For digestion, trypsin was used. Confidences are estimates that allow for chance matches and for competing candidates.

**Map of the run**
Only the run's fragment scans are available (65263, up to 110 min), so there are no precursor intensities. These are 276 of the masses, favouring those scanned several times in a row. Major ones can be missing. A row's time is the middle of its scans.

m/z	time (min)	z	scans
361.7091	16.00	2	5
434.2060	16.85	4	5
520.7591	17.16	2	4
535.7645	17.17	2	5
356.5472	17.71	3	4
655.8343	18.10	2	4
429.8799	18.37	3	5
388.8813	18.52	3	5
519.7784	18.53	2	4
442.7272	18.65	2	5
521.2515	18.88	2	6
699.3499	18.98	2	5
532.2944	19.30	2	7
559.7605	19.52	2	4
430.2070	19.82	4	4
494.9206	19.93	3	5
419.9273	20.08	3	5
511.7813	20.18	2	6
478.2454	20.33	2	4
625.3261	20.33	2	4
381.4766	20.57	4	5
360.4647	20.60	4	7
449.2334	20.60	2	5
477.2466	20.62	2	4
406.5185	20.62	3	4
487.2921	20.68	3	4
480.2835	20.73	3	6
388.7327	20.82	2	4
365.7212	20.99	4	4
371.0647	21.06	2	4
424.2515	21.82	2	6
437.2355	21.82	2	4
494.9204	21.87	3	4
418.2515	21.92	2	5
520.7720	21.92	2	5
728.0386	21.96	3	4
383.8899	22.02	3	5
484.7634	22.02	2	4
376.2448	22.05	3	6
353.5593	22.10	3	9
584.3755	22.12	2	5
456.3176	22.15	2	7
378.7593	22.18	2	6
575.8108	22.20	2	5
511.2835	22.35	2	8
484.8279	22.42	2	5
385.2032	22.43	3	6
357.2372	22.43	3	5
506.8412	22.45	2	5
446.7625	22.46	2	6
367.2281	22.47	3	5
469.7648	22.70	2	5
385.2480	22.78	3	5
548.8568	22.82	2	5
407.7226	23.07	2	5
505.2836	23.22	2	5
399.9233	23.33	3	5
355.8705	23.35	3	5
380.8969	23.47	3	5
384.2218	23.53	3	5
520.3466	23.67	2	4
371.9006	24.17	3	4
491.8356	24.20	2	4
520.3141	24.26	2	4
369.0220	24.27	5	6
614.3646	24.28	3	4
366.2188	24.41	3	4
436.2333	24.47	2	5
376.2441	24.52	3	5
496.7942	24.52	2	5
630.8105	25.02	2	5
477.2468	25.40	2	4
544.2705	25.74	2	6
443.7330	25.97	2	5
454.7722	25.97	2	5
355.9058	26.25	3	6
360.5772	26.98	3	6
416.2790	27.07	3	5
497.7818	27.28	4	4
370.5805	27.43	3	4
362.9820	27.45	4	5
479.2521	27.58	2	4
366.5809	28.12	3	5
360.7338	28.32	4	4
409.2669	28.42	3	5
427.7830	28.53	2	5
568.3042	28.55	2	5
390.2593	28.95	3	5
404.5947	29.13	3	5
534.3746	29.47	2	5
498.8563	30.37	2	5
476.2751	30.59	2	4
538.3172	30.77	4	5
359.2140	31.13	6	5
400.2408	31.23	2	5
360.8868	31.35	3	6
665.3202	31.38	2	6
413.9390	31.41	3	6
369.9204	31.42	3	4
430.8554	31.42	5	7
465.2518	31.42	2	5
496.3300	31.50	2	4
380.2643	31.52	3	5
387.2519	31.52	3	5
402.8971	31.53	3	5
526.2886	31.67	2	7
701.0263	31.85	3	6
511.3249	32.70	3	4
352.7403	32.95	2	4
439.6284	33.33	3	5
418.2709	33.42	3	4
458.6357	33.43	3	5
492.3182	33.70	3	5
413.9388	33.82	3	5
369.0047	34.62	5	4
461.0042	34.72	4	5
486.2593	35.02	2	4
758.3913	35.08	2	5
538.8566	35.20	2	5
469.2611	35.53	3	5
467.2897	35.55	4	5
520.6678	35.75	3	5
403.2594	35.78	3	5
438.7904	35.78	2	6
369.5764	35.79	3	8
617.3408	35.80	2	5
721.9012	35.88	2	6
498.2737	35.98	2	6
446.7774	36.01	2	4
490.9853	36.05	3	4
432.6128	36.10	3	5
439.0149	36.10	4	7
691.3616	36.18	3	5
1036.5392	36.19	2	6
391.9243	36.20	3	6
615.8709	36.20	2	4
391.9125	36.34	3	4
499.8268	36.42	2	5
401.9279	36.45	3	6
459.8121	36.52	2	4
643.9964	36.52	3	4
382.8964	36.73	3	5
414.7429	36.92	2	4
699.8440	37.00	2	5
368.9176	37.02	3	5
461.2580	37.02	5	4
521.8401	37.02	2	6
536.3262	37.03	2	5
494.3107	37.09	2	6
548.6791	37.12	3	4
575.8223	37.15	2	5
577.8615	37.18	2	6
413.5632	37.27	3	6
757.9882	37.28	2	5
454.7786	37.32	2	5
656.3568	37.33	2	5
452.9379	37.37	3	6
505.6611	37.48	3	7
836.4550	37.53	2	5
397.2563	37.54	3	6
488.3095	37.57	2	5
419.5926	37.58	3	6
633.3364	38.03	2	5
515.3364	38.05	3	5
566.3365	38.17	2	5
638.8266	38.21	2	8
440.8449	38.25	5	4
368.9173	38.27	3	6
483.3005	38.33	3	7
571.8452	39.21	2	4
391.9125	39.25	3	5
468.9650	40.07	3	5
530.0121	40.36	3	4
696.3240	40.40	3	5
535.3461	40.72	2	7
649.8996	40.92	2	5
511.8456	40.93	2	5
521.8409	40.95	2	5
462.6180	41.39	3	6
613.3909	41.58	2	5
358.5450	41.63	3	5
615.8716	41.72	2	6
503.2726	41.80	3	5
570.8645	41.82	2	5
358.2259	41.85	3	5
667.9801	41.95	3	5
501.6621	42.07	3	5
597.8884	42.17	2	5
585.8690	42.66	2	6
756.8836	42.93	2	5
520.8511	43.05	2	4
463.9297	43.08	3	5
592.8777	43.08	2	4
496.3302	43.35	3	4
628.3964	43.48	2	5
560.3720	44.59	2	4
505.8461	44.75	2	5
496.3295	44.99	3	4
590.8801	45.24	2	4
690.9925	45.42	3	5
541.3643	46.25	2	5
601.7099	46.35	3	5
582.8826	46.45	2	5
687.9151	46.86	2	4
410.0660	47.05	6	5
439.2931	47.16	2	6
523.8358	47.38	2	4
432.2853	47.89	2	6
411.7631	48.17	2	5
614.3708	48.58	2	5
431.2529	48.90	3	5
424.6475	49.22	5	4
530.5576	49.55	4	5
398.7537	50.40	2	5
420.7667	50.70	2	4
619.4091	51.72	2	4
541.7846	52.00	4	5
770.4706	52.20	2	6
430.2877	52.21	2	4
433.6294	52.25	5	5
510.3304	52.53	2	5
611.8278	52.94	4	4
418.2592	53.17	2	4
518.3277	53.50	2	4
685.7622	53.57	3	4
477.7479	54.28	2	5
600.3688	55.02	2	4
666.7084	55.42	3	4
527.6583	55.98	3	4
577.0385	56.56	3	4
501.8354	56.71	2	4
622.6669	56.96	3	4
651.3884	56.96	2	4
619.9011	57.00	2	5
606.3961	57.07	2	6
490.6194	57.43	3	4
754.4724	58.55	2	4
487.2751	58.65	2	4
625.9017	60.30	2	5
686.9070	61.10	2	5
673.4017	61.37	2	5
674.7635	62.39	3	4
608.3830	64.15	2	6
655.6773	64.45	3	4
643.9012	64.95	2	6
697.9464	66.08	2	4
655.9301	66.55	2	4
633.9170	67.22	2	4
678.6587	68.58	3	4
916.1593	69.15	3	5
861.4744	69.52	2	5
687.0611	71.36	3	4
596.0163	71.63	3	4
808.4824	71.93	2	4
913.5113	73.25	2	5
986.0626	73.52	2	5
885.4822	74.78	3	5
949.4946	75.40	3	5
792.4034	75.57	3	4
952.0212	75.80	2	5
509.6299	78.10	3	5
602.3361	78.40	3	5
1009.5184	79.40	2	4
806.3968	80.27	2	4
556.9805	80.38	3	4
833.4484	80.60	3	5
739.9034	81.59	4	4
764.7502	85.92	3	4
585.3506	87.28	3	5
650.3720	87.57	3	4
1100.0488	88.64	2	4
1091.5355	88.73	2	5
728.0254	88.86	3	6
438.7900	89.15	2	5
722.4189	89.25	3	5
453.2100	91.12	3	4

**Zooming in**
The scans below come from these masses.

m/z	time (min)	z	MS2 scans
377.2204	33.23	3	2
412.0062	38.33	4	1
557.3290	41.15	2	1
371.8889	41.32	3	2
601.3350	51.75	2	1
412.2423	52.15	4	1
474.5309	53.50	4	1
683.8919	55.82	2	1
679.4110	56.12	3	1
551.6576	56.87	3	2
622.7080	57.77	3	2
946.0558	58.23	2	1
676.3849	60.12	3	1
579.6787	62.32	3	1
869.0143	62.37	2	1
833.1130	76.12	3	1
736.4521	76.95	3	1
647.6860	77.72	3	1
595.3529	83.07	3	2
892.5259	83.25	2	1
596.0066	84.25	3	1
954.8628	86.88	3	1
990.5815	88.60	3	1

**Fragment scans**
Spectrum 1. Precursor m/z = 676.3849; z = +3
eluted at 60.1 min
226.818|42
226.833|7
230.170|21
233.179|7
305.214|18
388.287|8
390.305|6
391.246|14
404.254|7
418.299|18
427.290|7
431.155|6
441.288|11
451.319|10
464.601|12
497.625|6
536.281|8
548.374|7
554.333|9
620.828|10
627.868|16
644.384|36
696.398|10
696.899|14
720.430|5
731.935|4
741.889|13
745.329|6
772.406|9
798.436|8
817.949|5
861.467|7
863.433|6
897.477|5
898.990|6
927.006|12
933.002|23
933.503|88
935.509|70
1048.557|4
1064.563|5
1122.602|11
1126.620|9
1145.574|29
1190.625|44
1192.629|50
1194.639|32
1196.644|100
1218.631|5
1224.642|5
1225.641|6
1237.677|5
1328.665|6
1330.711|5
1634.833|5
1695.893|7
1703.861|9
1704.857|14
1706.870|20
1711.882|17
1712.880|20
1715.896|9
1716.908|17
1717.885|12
Peak annotations: y4+ (536.281); y6+ +HV (772.406); y9+ +PEF (1145.574); y11++ +GK(tmtpro) (817.949); b3++ +(tmtpro)-SGK(tmtpro) (441.288); b5++ +PE (554.333); b6++ +F (627.868); b7++ +H (696.398); whole tag (305.214); b7++ 13C (696.899)
ID: (tmtpro)-SGK(tmtpro)PEFHVVFDR selected as M+1
Probability: 0.70

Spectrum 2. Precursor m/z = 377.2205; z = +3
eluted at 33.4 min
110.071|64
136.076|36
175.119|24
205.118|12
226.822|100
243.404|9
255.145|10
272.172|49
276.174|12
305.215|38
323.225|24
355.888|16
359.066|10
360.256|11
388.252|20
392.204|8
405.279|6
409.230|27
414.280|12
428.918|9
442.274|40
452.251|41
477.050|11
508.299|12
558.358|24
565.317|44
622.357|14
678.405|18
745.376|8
Peak annotations: y1+ +R (175.119); y2+ +P (272.172); y3+ +H (409.230); y3++ (205.118); y4+ +V (508.299); y5+ +G (565.317); y6+ +I (678.405); b1+ +(tmtpro)-M(ox) (452.251); b3+ +IG (622.357); y2-NH3+ (255.145); y3-NH3+ (392.204); b3-CH4SO+ (558.358); precursor-CH4SO+++ (355.888); imm H (110.071); whole tag (305.215)
ID: (tmtpro)-M(ox)IGVHPR
Probability: 0.99

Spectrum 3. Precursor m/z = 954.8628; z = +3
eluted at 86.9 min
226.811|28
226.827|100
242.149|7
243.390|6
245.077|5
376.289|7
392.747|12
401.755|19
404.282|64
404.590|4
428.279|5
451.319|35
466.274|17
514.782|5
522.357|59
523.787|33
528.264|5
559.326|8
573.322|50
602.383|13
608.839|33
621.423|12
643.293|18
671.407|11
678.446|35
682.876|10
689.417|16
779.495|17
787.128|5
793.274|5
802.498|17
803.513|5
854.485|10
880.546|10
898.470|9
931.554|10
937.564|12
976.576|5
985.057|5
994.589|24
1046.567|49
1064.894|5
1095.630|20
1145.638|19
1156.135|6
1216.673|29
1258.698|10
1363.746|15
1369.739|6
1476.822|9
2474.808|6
Peak annotations: y1+ +K(tmtpro) (451.319); y2+ +A (522.357); y3+ +V (621.423); y4+ +G (678.446); y5+ +T (779.495); y6+ +T (880.546); y7+ +G (937.564); y8+ +G (994.589); y9+ +T (1095.630); y10+ +Y (1258.698); b1+ +(tmtpro)-V (404.282); b3+ +PT (602.383); b4+ +S (689.417); b5+ +L (802.498); b7+ +ED (1046.567); b8+ +V (1145.638); b9+ +A (1216.673); b10+ +F (1363.746); b11+ +L (1476.822); y8-H2O+ (976.576); y11-NH3+ (1369.739); b4-H2O+ (671.407); a1+ (376.289); internal-LQ (242.149); internal-ED (245.077); internal-PTSLE (528.264); internal-PTSLED (643.293)
ID: (tmtpro)-VPTSLEDVAFLQYTGGTTGVAK(tmtpro)
Probability: 0.99

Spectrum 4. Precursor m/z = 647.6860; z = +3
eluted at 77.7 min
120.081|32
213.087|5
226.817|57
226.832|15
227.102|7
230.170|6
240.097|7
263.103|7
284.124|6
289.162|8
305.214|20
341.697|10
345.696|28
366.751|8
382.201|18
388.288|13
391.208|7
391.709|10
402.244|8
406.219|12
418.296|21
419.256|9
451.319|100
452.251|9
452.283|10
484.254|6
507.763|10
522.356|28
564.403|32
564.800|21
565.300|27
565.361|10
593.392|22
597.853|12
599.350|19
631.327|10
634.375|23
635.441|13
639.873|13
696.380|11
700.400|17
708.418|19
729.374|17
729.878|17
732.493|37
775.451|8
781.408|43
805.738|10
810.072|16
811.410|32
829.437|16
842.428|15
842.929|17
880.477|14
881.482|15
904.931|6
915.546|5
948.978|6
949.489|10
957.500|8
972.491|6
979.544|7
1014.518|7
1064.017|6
Peak annotations: y1+ +K(tmtpro) (451.319); y2+ +A (522.356); y3+ +A (593.392); y4+ +D (708.418); b1+ +(tmtpro)-F (452.283); b2+ +F (599.350); b3+ +T (700.400); b4+ +E (829.437); b5+ +Q (957.500); b6+ +G (1014.518); imm F (120.081); whole tag (305.214)
ID: (tmtpro)-FFTEQGAFDAAK(tmtpro) selected as M+1
Probability: 0.99

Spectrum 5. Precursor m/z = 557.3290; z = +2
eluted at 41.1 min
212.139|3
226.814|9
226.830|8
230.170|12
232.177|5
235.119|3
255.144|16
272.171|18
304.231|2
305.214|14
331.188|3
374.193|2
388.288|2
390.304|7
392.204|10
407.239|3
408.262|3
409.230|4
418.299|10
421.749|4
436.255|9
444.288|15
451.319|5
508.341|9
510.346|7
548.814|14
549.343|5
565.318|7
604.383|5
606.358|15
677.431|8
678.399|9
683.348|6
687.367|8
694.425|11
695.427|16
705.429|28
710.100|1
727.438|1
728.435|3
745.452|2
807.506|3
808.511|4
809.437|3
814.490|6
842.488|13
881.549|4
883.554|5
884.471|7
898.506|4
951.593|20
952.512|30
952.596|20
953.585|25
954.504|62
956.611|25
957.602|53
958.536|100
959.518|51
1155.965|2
Against scan 2, the neutral mass is about 16.00 Da lighter. Shared peaks include scan 2's y2+, y3+, y5+ and y6+. Moved by the same mass: that scan's b1+ to 436.255, b3+ to 606.358.
Peak annotations: y2+ +PR (272.171); y3+ +H (409.230); y5+ +GV (565.318); y6+ +I (678.399); b1+ +(tmtpro)-M (436.255); b2+ +I (549.343); b3+ +G (606.358); b4+ +V (705.429); b5+ +H (842.488); b5++ (421.749); y2-NH3+ (255.144); y3-NH3+ (392.204); y6-NH3++ (331.188); a1+ (408.262); a4+ (677.431); a5+ (814.490); precursor-NH3++ (548.814); internal-IGVH (407.239); whole tag (305.214)
ID: (tmtpro)-MIGVHPR
Probability: 0.98

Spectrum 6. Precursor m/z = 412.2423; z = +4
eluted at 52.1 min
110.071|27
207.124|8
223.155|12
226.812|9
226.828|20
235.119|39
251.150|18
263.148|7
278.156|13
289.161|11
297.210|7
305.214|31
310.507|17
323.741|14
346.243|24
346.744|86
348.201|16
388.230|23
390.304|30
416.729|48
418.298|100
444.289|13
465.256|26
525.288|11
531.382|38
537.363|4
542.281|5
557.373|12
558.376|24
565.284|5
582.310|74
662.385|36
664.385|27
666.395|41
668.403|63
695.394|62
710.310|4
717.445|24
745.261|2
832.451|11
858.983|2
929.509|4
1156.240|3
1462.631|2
Peak annotations: y2+ +NR (289.161); y3+ +V (388.230); y4+ +H (525.288); y4++ (263.148); y5+ +G (582.310); y6+ +L (695.394); y6++ (348.201); y7+ +H (832.451); y7++ (416.729); y7+++ (278.156); y8+ +P (929.509); y8++ (465.256); y8+++ (310.507); b1+ +(tmtpro)-L (418.298); b2+ +L (531.382); b4+ +AD (717.445); y5-NH3+ (565.284); a1+ (390.304); internal-PH-CO (207.124); internal-HL-CO (223.155); internal-PH (235.119); internal-HL (251.150); internal-PHLGH (542.281); imm H (110.071); whole tag (305.214)
ID: (tmtpro)-LLADPHLGHVNR
Probability: 0.99

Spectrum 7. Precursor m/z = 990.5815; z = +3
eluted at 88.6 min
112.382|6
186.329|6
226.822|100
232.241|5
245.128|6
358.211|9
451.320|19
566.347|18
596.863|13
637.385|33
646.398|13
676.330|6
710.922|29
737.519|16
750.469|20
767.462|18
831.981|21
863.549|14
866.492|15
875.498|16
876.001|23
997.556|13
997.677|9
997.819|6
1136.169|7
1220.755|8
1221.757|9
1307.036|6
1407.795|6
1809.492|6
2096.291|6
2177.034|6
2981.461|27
Peak annotations: y1+ +K(tmtpro) (451.320); y2+ +D (566.347); y3+ +A (637.385); y4+ +L (750.469); y5+ +L (863.549); y8+ +PFI (1220.755); b1+ +(tmtpro)-K(tmtpro) (737.519); b6++ (596.863); b7++ +V (646.398); b8++ +E (710.922); b9++ +L (767.462); b10++ +E (831.981); b11++ +S (875.498); b13++ +PF (997.556); b11-H2O++ (866.492); internal-PF (245.128); internal-PFI (358.211); b11++ 13C (876.001); y8+ 13C (1221.757)
ID: (tmtpro)-K(tmtpro)PETGAVELESPFILLADK(tmtpro)
Probability: 0.99

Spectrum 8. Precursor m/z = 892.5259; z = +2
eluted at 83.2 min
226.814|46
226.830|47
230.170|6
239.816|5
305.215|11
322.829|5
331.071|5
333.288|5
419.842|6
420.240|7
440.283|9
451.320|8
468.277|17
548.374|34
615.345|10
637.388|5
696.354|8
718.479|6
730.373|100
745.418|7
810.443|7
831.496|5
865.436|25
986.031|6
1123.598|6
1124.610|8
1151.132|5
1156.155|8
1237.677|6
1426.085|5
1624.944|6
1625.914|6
Peak annotations: y1+ +K(tmtpro) (451.320); y2+ +P (548.374); y4+ +GL (718.479); b1+ +(tmtpro)-D (420.240); b3+ +FE (696.354); b8+ (1123.598); whole tag (305.215); b8+ 13C (1124.610)
ID: (tmtpro)-DFELSGIGLPK(tmtpro)
Probability: 0.99

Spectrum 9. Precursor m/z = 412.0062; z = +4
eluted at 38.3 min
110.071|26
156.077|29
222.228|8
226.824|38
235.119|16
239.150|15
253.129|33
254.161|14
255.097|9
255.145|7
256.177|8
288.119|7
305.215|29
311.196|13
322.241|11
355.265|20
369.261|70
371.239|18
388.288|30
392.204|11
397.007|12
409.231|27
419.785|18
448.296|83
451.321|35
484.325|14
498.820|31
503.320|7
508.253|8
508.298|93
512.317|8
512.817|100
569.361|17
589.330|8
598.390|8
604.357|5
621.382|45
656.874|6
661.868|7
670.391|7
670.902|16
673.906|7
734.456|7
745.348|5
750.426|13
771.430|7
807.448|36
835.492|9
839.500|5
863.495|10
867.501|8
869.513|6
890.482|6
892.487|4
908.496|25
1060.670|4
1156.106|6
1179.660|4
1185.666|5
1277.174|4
Peak annotations: y1+ +H (156.077); y2+ +P (253.129); y3+ +R (409.231); y4+ +V (508.298); y5+ +L (621.382); y5++ (311.196); y6+ +E (750.426); y7+ +G (807.448); y8+ +T (908.496); b1++ +(tmtpro)-K(tmtpro) (369.261); b2++ +T (419.785); b3++ +G (448.296); b4++ +E (512.817); b5++ +L (569.361); y2-H2O+ (235.119); y3-NH3+ (392.204); y5-NH3+ (604.357); y8-H2O+ (890.482); internal-RP (254.161); internal-VR (256.177); internal-TGE (288.119); imm H (110.071); whole tag (305.215)
ID: (tmtpro)-K(tmtpro)TGELVRPH
Probability: 0.99

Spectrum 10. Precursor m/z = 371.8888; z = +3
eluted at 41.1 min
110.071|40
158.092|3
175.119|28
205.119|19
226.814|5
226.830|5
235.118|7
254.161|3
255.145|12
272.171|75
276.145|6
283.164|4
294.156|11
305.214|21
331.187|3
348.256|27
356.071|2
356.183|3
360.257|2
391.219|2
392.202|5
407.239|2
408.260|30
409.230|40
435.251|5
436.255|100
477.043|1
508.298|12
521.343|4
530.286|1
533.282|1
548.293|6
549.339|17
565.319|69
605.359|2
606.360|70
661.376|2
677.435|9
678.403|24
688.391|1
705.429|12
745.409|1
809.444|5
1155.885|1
The same neutral mass as scan 5, at another charge and at about the same time. The peaks in common include scan 5's b1+, b2+, b3+, b4+, y2+, y3+, y5+ and y6+.
Peak annotations: y1+ +R (175.119); y2+ +P (272.171); y3+ +H (409.230); y3++ (205.119); y4+ +V (508.298); y5+ +G (565.319); y5++ (283.164); y6+ +I (678.403); b1+ +(tmtpro)-M (436.255); b2+ +I (549.339); b3+ +G (606.360); b4+ +V (705.429); y1-NH3+ (158.092); y2-H2O+ (254.161); y2-NH3+ (255.145); y3-H2O+ (391.219); y3-NH3+ (392.202); y5-NH3+ (548.293); y6-NH3+ (661.376); a1+ (408.260); a2+ (521.343); a4+ (677.435); internal-HP (235.118); internal-GVH (294.156); internal-IGVH (407.239); imm H (110.071); whole tag (305.214)
ID: (tmtpro)-MIGVHPR
Probability: 0.99

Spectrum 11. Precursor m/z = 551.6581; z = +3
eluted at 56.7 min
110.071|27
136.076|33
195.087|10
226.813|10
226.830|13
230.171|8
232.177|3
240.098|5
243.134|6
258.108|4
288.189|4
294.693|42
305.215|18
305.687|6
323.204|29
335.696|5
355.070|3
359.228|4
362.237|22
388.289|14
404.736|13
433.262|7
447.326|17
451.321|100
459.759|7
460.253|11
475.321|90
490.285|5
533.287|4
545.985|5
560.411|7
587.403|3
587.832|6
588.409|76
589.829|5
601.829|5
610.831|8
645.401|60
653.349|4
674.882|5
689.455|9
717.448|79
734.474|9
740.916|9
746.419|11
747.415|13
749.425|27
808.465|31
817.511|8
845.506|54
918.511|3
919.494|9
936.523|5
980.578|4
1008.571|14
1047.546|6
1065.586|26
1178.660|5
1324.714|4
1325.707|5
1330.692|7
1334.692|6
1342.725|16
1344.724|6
Peak annotations: y1+ +K(tmtpro) (451.321); y2++ +H (294.693); y3+ +G (645.401); y3++ (323.204); y4+ +Y (808.465); y4++ (404.736); y5+ +Q (936.523); y6++ +E (533.287); y7+ +L (1178.660); y7++ (589.829); b1+ +(tmtpro)-G (362.237); b2+ +I (475.321); b3+ +L (588.409); b4+ +E (717.448); b5+ +Q (845.506); b6+ +Y (1008.571); b7+ +G (1065.586); b8++ +H (601.829); y5-NH3+ (919.494); y5-NH3++ (460.253); y6-H2O+ (1047.546); a2+ (447.326); a3+ (560.411); a4+ (689.455); a5+ (817.511); a6+ (980.578); precursor-NH3+++ (545.985); internal-GH (195.087); internal-EQ-H2O (240.098); internal-LE (243.134); internal-EQ (258.108); imm H (110.071); imm Y (136.076); whole tag (305.215)
ID: (tmtpro)-GILEQYGHK(tmtpro)
Probability: 0.99

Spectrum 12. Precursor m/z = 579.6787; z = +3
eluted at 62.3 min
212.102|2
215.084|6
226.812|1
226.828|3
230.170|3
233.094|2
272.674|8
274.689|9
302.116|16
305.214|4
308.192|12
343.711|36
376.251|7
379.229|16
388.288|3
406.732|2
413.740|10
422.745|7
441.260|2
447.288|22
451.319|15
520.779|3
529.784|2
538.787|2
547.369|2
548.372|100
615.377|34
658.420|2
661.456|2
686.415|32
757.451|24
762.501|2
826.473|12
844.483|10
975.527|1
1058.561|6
Peak annotations: y1+ +K(tmtpro) (451.319); y2+ +P (548.372); y2++ (274.689); y3+ +I (661.456); y4+ +T (762.501); b1+ +(tmtpro)-A (376.251); b2+ +A (447.288); b4+ +PA (615.377); b5+ +A (686.415); b6+ +A (757.451); b7+ +S (844.483); b8+ +M (975.527); b7-H2O+ (826.473); b9-H2O+ (1058.561); a5+ (658.420); internal-MT-H2O (215.084); internal-MT (233.094); whole tag (305.214)
ID: (tmtpro)-AAPAAASMTIPK(tmtpro)
Probability: 0.99

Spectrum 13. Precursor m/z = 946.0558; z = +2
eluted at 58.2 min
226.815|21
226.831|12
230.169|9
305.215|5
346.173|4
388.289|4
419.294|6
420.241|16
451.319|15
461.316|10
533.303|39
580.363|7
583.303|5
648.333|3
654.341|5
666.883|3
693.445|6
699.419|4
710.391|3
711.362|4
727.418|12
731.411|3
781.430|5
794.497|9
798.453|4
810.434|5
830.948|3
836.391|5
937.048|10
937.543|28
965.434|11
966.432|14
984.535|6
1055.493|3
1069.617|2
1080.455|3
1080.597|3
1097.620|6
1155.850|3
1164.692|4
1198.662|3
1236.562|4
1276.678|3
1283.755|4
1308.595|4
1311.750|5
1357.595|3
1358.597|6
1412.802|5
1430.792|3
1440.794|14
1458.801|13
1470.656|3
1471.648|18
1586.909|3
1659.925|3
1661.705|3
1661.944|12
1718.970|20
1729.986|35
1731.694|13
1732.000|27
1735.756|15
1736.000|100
Peak annotations: y1+ +K(tmtpro) (451.319); y2+ +E (580.363); y3+ +L (693.445); y4+ +T (794.497); y7+ +AWI (1164.692); y9+ +HE (1430.792); b1+ +(tmtpro)-R (461.316); b3+ +HE (727.418); b4+ +A (798.453); b5+ +W (984.535); b6+ +I (1097.620); b7+ +T (1198.662); b8+ +L (1311.750); b9+ +E (1440.794); b3-NH3+ (710.391); b4-NH3+ (781.430); b6-NH3+ (1080.597); a3+ (699.419); a6+ (1069.617); a8+ (1283.755); a9+ (1412.802); precursor-H2O++ (937.048); precursor-NH3++ (937.543); whole tag (305.215)
ID: (tmtpro)-RHEAWITLEK(tmtpro)
Probability: 0.99

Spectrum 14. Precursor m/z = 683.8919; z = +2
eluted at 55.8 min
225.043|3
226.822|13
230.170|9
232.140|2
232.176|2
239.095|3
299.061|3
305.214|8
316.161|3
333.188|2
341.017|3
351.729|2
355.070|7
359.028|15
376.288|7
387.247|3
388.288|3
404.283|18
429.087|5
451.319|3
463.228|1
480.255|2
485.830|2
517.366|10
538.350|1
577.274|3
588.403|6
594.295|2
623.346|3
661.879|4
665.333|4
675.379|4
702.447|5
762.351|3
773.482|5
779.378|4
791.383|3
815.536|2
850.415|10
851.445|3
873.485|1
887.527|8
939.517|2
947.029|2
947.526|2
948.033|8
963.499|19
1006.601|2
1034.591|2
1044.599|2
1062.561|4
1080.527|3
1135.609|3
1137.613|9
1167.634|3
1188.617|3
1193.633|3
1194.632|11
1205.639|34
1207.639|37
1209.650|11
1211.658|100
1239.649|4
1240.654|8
Peak annotations: y2+ +GR (232.140); y3+ +T (333.188); y4+ +F (480.255); y5+ +N (594.295); y6+ +A (665.333); y7+ +N (779.378); y8+ +A (850.415); y9+ +I (963.499); b1+ +(tmtpro)-V (404.283); b2+ +I (517.366); b3+ +A (588.403); b4+ +N (702.447); b5+ +A (773.482); b6+ +N (887.527); b7+ +F (1034.591); y3-NH3+ (316.161); y4-NH3+ (463.228); y5-NH3+ (577.274); y7-NH3+ (762.351); a1+ (376.288); a7+ (1006.601); precursor-NH3++ (675.379); whole tag (305.214)
ID: (tmtpro)-VIANANFTGR
Probability: 0.99

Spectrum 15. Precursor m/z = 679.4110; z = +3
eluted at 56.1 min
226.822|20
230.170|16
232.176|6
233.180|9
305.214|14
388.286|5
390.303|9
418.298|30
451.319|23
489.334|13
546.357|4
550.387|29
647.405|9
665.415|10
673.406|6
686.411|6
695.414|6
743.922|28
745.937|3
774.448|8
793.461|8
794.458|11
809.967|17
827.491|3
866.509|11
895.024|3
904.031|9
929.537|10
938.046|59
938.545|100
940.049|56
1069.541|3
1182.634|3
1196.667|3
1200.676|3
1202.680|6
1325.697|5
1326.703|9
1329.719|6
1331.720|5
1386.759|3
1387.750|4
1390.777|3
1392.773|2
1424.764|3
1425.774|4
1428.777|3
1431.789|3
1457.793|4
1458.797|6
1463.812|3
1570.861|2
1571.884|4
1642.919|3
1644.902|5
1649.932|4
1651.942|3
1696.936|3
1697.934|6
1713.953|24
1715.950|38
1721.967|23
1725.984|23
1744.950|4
Peak annotations: y1+ +K(tmtpro) (451.319); y2+ +V (550.387); y3+ +D (665.415); y4+ +E (794.458); y6++ +YK(tmtpro) (695.414); y7++ +T (745.937); y8++ +G (774.448); y9++ +A (809.967); b1+ +(tmtpro)-L (418.298); b2+ +A (489.334); b3+ +G (546.357); b4+ +T (647.405); b7++ +YK(tmtpro)E (686.411); b8++ +D (743.922); b9++ +V (793.461); a1+ (390.303); precursor-H2O+++ (673.406); whole tag (305.214)
ID: (tmtpro)-LAGTYK(tmtpro)EDVK(tmtpro)
Probability: 0.99

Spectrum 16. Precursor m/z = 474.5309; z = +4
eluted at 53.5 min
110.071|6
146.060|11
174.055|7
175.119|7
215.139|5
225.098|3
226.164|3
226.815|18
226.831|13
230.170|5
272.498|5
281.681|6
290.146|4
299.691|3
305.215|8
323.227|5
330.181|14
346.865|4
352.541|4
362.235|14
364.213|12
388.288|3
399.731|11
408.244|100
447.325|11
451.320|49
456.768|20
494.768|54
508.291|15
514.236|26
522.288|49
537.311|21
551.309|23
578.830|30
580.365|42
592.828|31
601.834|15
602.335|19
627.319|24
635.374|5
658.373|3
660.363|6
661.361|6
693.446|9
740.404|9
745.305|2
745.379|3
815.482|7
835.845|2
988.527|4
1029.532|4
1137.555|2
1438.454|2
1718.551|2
Relative to scan 13, this peptide measures about 4.00 Da heavier. The peaks in common include that scan's y1+, y2+ and y3+. Moved by the same mass: scan 13's b5+ to 988.527.
Peak annotations: y1+ +K(tmtpro) (451.320); y1++ (226.164); y2+ +E (580.365); y3+ +L (693.446); b2++ +(tmtpro)-RH (299.691); b3++ +E (364.213); b4++ +A (399.731); b5+ +W(kyn) (988.527); b5++ (494.768); b5+++ (330.181); b6++ +I (551.309); b7++ +T (601.834); b8++ +L (658.373); y2-H2O++ (281.681); b7-H2O++ (592.828); imm H (110.071); whole tag (305.215); b7++ 13C (602.335)
ID: (tmtpro)-RHEAW(kyn)ITLEK(tmtpro)
Probability: 0.90

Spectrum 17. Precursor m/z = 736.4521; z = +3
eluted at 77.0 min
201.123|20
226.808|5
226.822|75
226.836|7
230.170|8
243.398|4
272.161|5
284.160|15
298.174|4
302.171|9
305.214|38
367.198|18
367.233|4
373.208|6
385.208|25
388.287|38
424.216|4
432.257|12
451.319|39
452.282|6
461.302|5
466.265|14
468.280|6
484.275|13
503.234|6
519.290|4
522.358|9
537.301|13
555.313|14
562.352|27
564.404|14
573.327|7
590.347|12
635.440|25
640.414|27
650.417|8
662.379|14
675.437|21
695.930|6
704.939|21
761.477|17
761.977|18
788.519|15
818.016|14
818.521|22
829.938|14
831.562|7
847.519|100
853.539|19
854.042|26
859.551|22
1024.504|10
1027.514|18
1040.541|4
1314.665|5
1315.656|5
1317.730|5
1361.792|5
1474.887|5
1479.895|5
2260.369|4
Peak annotations: y1+ +K(tmtpro) (451.319); y2+ +L (564.404); y3+ +A (635.440); y5+ +PD (847.519); y6++ +K(tmtpro) (640.414); y7++ +E (704.939); y8++ +L (761.477); y9++ +L (818.016); y10++ +A (853.539); b2+ +SL (201.123); b3+ +T (302.171); b6+ +TVA (573.327); y7-H2O++ (695.930); b3-H2O+ (284.160); b4-H2O+ (385.208); b5-H2O+ (484.275); b6-H2O+ (555.313); internal-TVA (272.161); internal-TTVA (373.208); internal-EK(tmtpro) (562.352); internal-LEK(tmtpro) (675.437); internal-LLEK(tmtpro) (788.519); whole tag (305.214); y8++ 13C (761.977); y9++ 13C (818.521); y10++ 13C (854.042)
ID: SLTTVALLEK(tmtpro)PDALK(tmtpro)
Probability: 0.99

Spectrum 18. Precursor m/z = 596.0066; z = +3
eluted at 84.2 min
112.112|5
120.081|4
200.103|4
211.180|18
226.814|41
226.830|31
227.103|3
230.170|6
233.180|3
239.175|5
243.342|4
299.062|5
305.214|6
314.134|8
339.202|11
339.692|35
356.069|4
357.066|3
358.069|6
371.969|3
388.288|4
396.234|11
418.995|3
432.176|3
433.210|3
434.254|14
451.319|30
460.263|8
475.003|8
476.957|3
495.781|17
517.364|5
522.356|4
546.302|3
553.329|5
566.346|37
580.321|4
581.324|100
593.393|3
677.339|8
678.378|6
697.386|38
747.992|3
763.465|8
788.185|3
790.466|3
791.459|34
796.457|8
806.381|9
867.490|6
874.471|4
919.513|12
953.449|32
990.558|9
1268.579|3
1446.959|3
Peak annotations: y1+ +K(tmtpro) (451.319); y2+ +D (566.346); y3+ +M (697.386); y4+ +V (796.457); y5+ +A (867.490); b1+ +(tmtpro)-E (434.254); b2+ +F (581.324); b3+ +P (678.378); b4+ +L (791.459); b5+ +Q (919.513); b6+ +A (990.558); y7-NH3++ (546.302); a2+ (553.329); a4+ (763.465); internal-QA (200.103); internal-PLQ (339.202); imm F (120.081); whole tag (305.214)
ID: (tmtpro)-EFPLQAVMDK(tmtpro)
Probability: 0.99

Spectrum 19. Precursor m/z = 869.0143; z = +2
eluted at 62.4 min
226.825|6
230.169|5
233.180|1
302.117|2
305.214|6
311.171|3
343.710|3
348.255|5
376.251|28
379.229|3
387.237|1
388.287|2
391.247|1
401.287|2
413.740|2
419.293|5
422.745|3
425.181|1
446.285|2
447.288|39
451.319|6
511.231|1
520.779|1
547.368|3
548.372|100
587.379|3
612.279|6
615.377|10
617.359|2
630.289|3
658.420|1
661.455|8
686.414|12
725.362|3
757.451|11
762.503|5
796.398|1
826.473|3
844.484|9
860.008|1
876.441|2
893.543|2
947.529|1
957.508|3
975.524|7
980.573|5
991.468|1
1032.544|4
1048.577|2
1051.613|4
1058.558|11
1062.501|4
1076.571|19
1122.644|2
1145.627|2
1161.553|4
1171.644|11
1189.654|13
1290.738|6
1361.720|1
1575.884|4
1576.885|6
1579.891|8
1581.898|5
The same neutral mass as scan 12, at another charge and at about the same time. The peaks in common include that scan's b5+, b6+, b7+, b8+, y1+, y2+, y3+ and y4+.
Peak annotations: y1+ +K(tmtpro) (451.319); y2+ +P (548.372); y3+ +I (661.455); y4+ +T (762.503); y5+ +M (893.543); y6+ +S (980.573); y7+ +A (1051.613); y8+ +A (1122.644); y10+ +PA (1290.738); b1+ +(tmtpro)-A (376.251); b2+ +A (447.288); b4+ +PA (615.377); b5+ +A (686.414); b6+ +A (757.451); b7+ +S (844.484); b8+ +M (975.524); b9+ +T (1076.571); b10+ +I (1189.654); b7-H2O+ (826.473); b8-H2O+ (957.508); b9-H2O+ (1058.558); b10-H2O+ (1171.644); a1+ (348.255); a2+ (419.293); a4+ (587.379); a5+ (658.420); a8+ (947.529); a9+ (1048.577); precursor-H2O++ (860.008); internal-APAA (311.171); whole tag (305.214)
ID: (tmtpro)-AAPAAASMTIPK(tmtpro)
Probability: 0.99

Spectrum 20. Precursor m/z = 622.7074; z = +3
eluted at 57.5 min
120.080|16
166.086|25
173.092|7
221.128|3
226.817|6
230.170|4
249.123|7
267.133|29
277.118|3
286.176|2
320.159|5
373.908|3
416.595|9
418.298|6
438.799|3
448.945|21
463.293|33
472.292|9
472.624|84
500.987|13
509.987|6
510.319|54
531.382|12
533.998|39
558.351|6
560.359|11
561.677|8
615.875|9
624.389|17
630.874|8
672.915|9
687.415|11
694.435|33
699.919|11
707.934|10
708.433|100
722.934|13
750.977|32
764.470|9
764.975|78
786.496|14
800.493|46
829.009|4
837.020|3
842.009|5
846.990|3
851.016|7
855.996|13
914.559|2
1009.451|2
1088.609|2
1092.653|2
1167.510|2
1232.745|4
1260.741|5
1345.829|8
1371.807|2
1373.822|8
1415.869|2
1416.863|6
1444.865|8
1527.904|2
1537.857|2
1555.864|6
Peak annotations: y1+ +F (166.086); y2+ +T (267.133); b4++ (560.359); b5++ +Q (624.389); b6++ +P (672.915); b7+ +A (1415.869); b7++ (708.433); b8++ +L (764.975); b9++ +A (800.493); b10++ +T (851.016); y2-H2O+ (249.123); y3-H2O+ (320.159); b2-NH3++ (438.799); b5-NH3++ (615.875); b7-NH3++ (699.919); b10-H2O++ (842.009); internal-AT (173.092); internal-LAT (286.176); imm F (120.080)
ID: (tmtpro)-K(tmtpro)RPEQPALATF
Probability: 0.99

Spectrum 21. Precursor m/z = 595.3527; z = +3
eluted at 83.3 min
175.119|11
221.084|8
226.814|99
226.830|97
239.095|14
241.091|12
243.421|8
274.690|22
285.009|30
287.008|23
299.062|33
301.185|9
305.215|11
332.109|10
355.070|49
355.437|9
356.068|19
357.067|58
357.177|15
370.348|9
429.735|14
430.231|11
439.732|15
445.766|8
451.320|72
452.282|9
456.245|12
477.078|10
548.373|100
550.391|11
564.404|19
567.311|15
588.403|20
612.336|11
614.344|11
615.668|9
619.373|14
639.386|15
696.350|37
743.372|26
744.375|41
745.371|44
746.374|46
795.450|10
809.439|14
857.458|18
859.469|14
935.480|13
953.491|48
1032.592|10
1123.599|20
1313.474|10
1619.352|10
Same neutral mass as scan 8, at another charge and at about the same time. Shared peaks include scan 8's b3+, b8+, y1+ and y2+.
Peak annotations: y1+ +K(tmtpro) (451.320); y2+ +P (548.373); y2++ (274.690); b2+ +(tmtpro)-DF (567.311); b3+ +E (696.350); b4+ +L (809.439); b6+ +SG (953.491); b8+ +IG (1123.599); b6-H2O+ (935.480); whole tag (305.215)
ID: (tmtpro)-DFELSGIGLPK(tmtpro)
Probability: 0.98

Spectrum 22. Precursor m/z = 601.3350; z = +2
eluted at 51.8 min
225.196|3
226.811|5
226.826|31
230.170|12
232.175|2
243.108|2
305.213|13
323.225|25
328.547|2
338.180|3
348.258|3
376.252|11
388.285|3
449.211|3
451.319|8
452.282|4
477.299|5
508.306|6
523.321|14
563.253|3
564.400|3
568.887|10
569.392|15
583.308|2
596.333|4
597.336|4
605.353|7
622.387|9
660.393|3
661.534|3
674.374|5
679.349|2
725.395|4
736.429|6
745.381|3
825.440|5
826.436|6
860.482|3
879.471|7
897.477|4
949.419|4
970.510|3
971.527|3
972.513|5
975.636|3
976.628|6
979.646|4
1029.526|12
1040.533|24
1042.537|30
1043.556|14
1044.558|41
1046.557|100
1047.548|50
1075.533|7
Peak annotations: y2+ +YR (338.180); y5+ +VNQ (679.349); b1+ +(tmtpro)-F (452.282); b2+ +A (523.321); b3+ +V (622.387); b4+ +N (736.429); y3-NH3+ (449.211); y4-NH3+ (563.253); whole tag (305.213)
ID: (tmtpro)-FAVNQYR
Probability: 0.90

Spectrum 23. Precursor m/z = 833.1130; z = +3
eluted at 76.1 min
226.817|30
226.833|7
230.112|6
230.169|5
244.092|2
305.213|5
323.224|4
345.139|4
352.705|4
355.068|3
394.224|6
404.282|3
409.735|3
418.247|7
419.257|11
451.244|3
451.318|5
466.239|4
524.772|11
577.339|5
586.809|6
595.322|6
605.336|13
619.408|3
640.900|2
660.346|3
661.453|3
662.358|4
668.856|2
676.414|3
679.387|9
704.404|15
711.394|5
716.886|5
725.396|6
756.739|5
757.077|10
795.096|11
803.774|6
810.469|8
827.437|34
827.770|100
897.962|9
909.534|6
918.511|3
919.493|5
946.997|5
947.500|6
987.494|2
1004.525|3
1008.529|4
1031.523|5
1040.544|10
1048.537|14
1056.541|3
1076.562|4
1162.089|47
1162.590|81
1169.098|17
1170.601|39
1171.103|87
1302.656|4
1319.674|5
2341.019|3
Peak annotations: y2+ +PN (230.112); y6+ (679.387); y7++ +R (418.247); y11++ (595.322); y12++ +F (668.856); y13++ +L (725.396); y17++ (946.997); b1+ +(tmtpro)-N (419.257); b2+ +W (605.336); b3+ +V (704.404); b5+ +TN (919.493); b6+ +E (1048.537); y4-NH3+ (466.239); y6-NH3+ (662.358); y7-NH3++ (409.735); y8-NH3+ (947.500); y9-NH3+ (1004.525); y11-NH3++ (586.809); y12-NH3+ (1319.674); y12-NH3++ (660.346); y13-NH3++ (716.886); a2+ (577.339); a3+ (676.414); precursor-NH3+++ (827.437); internal-TNE (345.139); whole tag (305.213)
ID: (tmtpro)-NWVTNELFPAGERPVPRPN
Probability: 0.99

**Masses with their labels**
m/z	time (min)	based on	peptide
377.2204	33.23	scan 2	(tmtpro)-M(ox)IGVHPR
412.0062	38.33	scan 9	(tmtpro)-K(tmtpro)TGELVRPH
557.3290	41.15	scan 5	(tmtpro)-MIGVHPR
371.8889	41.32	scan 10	(tmtpro)-MIGVHPR
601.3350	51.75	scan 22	(tmtpro)-FAVNQYR
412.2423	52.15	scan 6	(tmtpro)-LLADPHLGHVNR
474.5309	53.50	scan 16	(tmtpro)-RHEAW(kyn)ITLEK(tmtpro)
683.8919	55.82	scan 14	(tmtpro)-VIANANFTGR
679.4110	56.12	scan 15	(tmtpro)-LAGTYK(tmtpro)EDVK(tmtpro)
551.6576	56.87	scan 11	(tmtpro)-GILEQYGHK(tmtpro)
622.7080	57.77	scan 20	(tmtpro)-K(tmtpro)RPEQPALATF
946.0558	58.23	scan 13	(tmtpro)-RHEAWITLEK(tmtpro)
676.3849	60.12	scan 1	(tmtpro)-SGK(tmtpro)PEFHVVFDR selected as M+1 (uncertain)
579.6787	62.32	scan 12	(tmtpro)-AAPAAASMTIPK(tmtpro)
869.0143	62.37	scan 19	(tmtpro)-AAPAAASMTIPK(tmtpro)
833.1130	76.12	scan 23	(tmtpro)-NWVTNELFPAGERPVPRPN
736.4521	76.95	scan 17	SLTTVALLEK(tmtpro)PDALK(tmtpro)
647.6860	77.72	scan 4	(tmtpro)-FFTEQGAFDAAK(tmtpro) selected as M+1
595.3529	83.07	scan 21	(tmtpro)-DFELSGIGLPK(tmtpro)
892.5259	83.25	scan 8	(tmtpro)-DFELSGIGLPK(tmtpro)
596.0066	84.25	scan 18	(tmtpro)-EFPLQAVMDK(tmtpro)
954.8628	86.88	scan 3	(tmtpro)-VPTSLEDVAFLQYTGGTTGVAK(tmtpro)
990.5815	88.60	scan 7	(tmtpro)-K(tmtpro)PETGAVELESPFILLADK(tmtpro)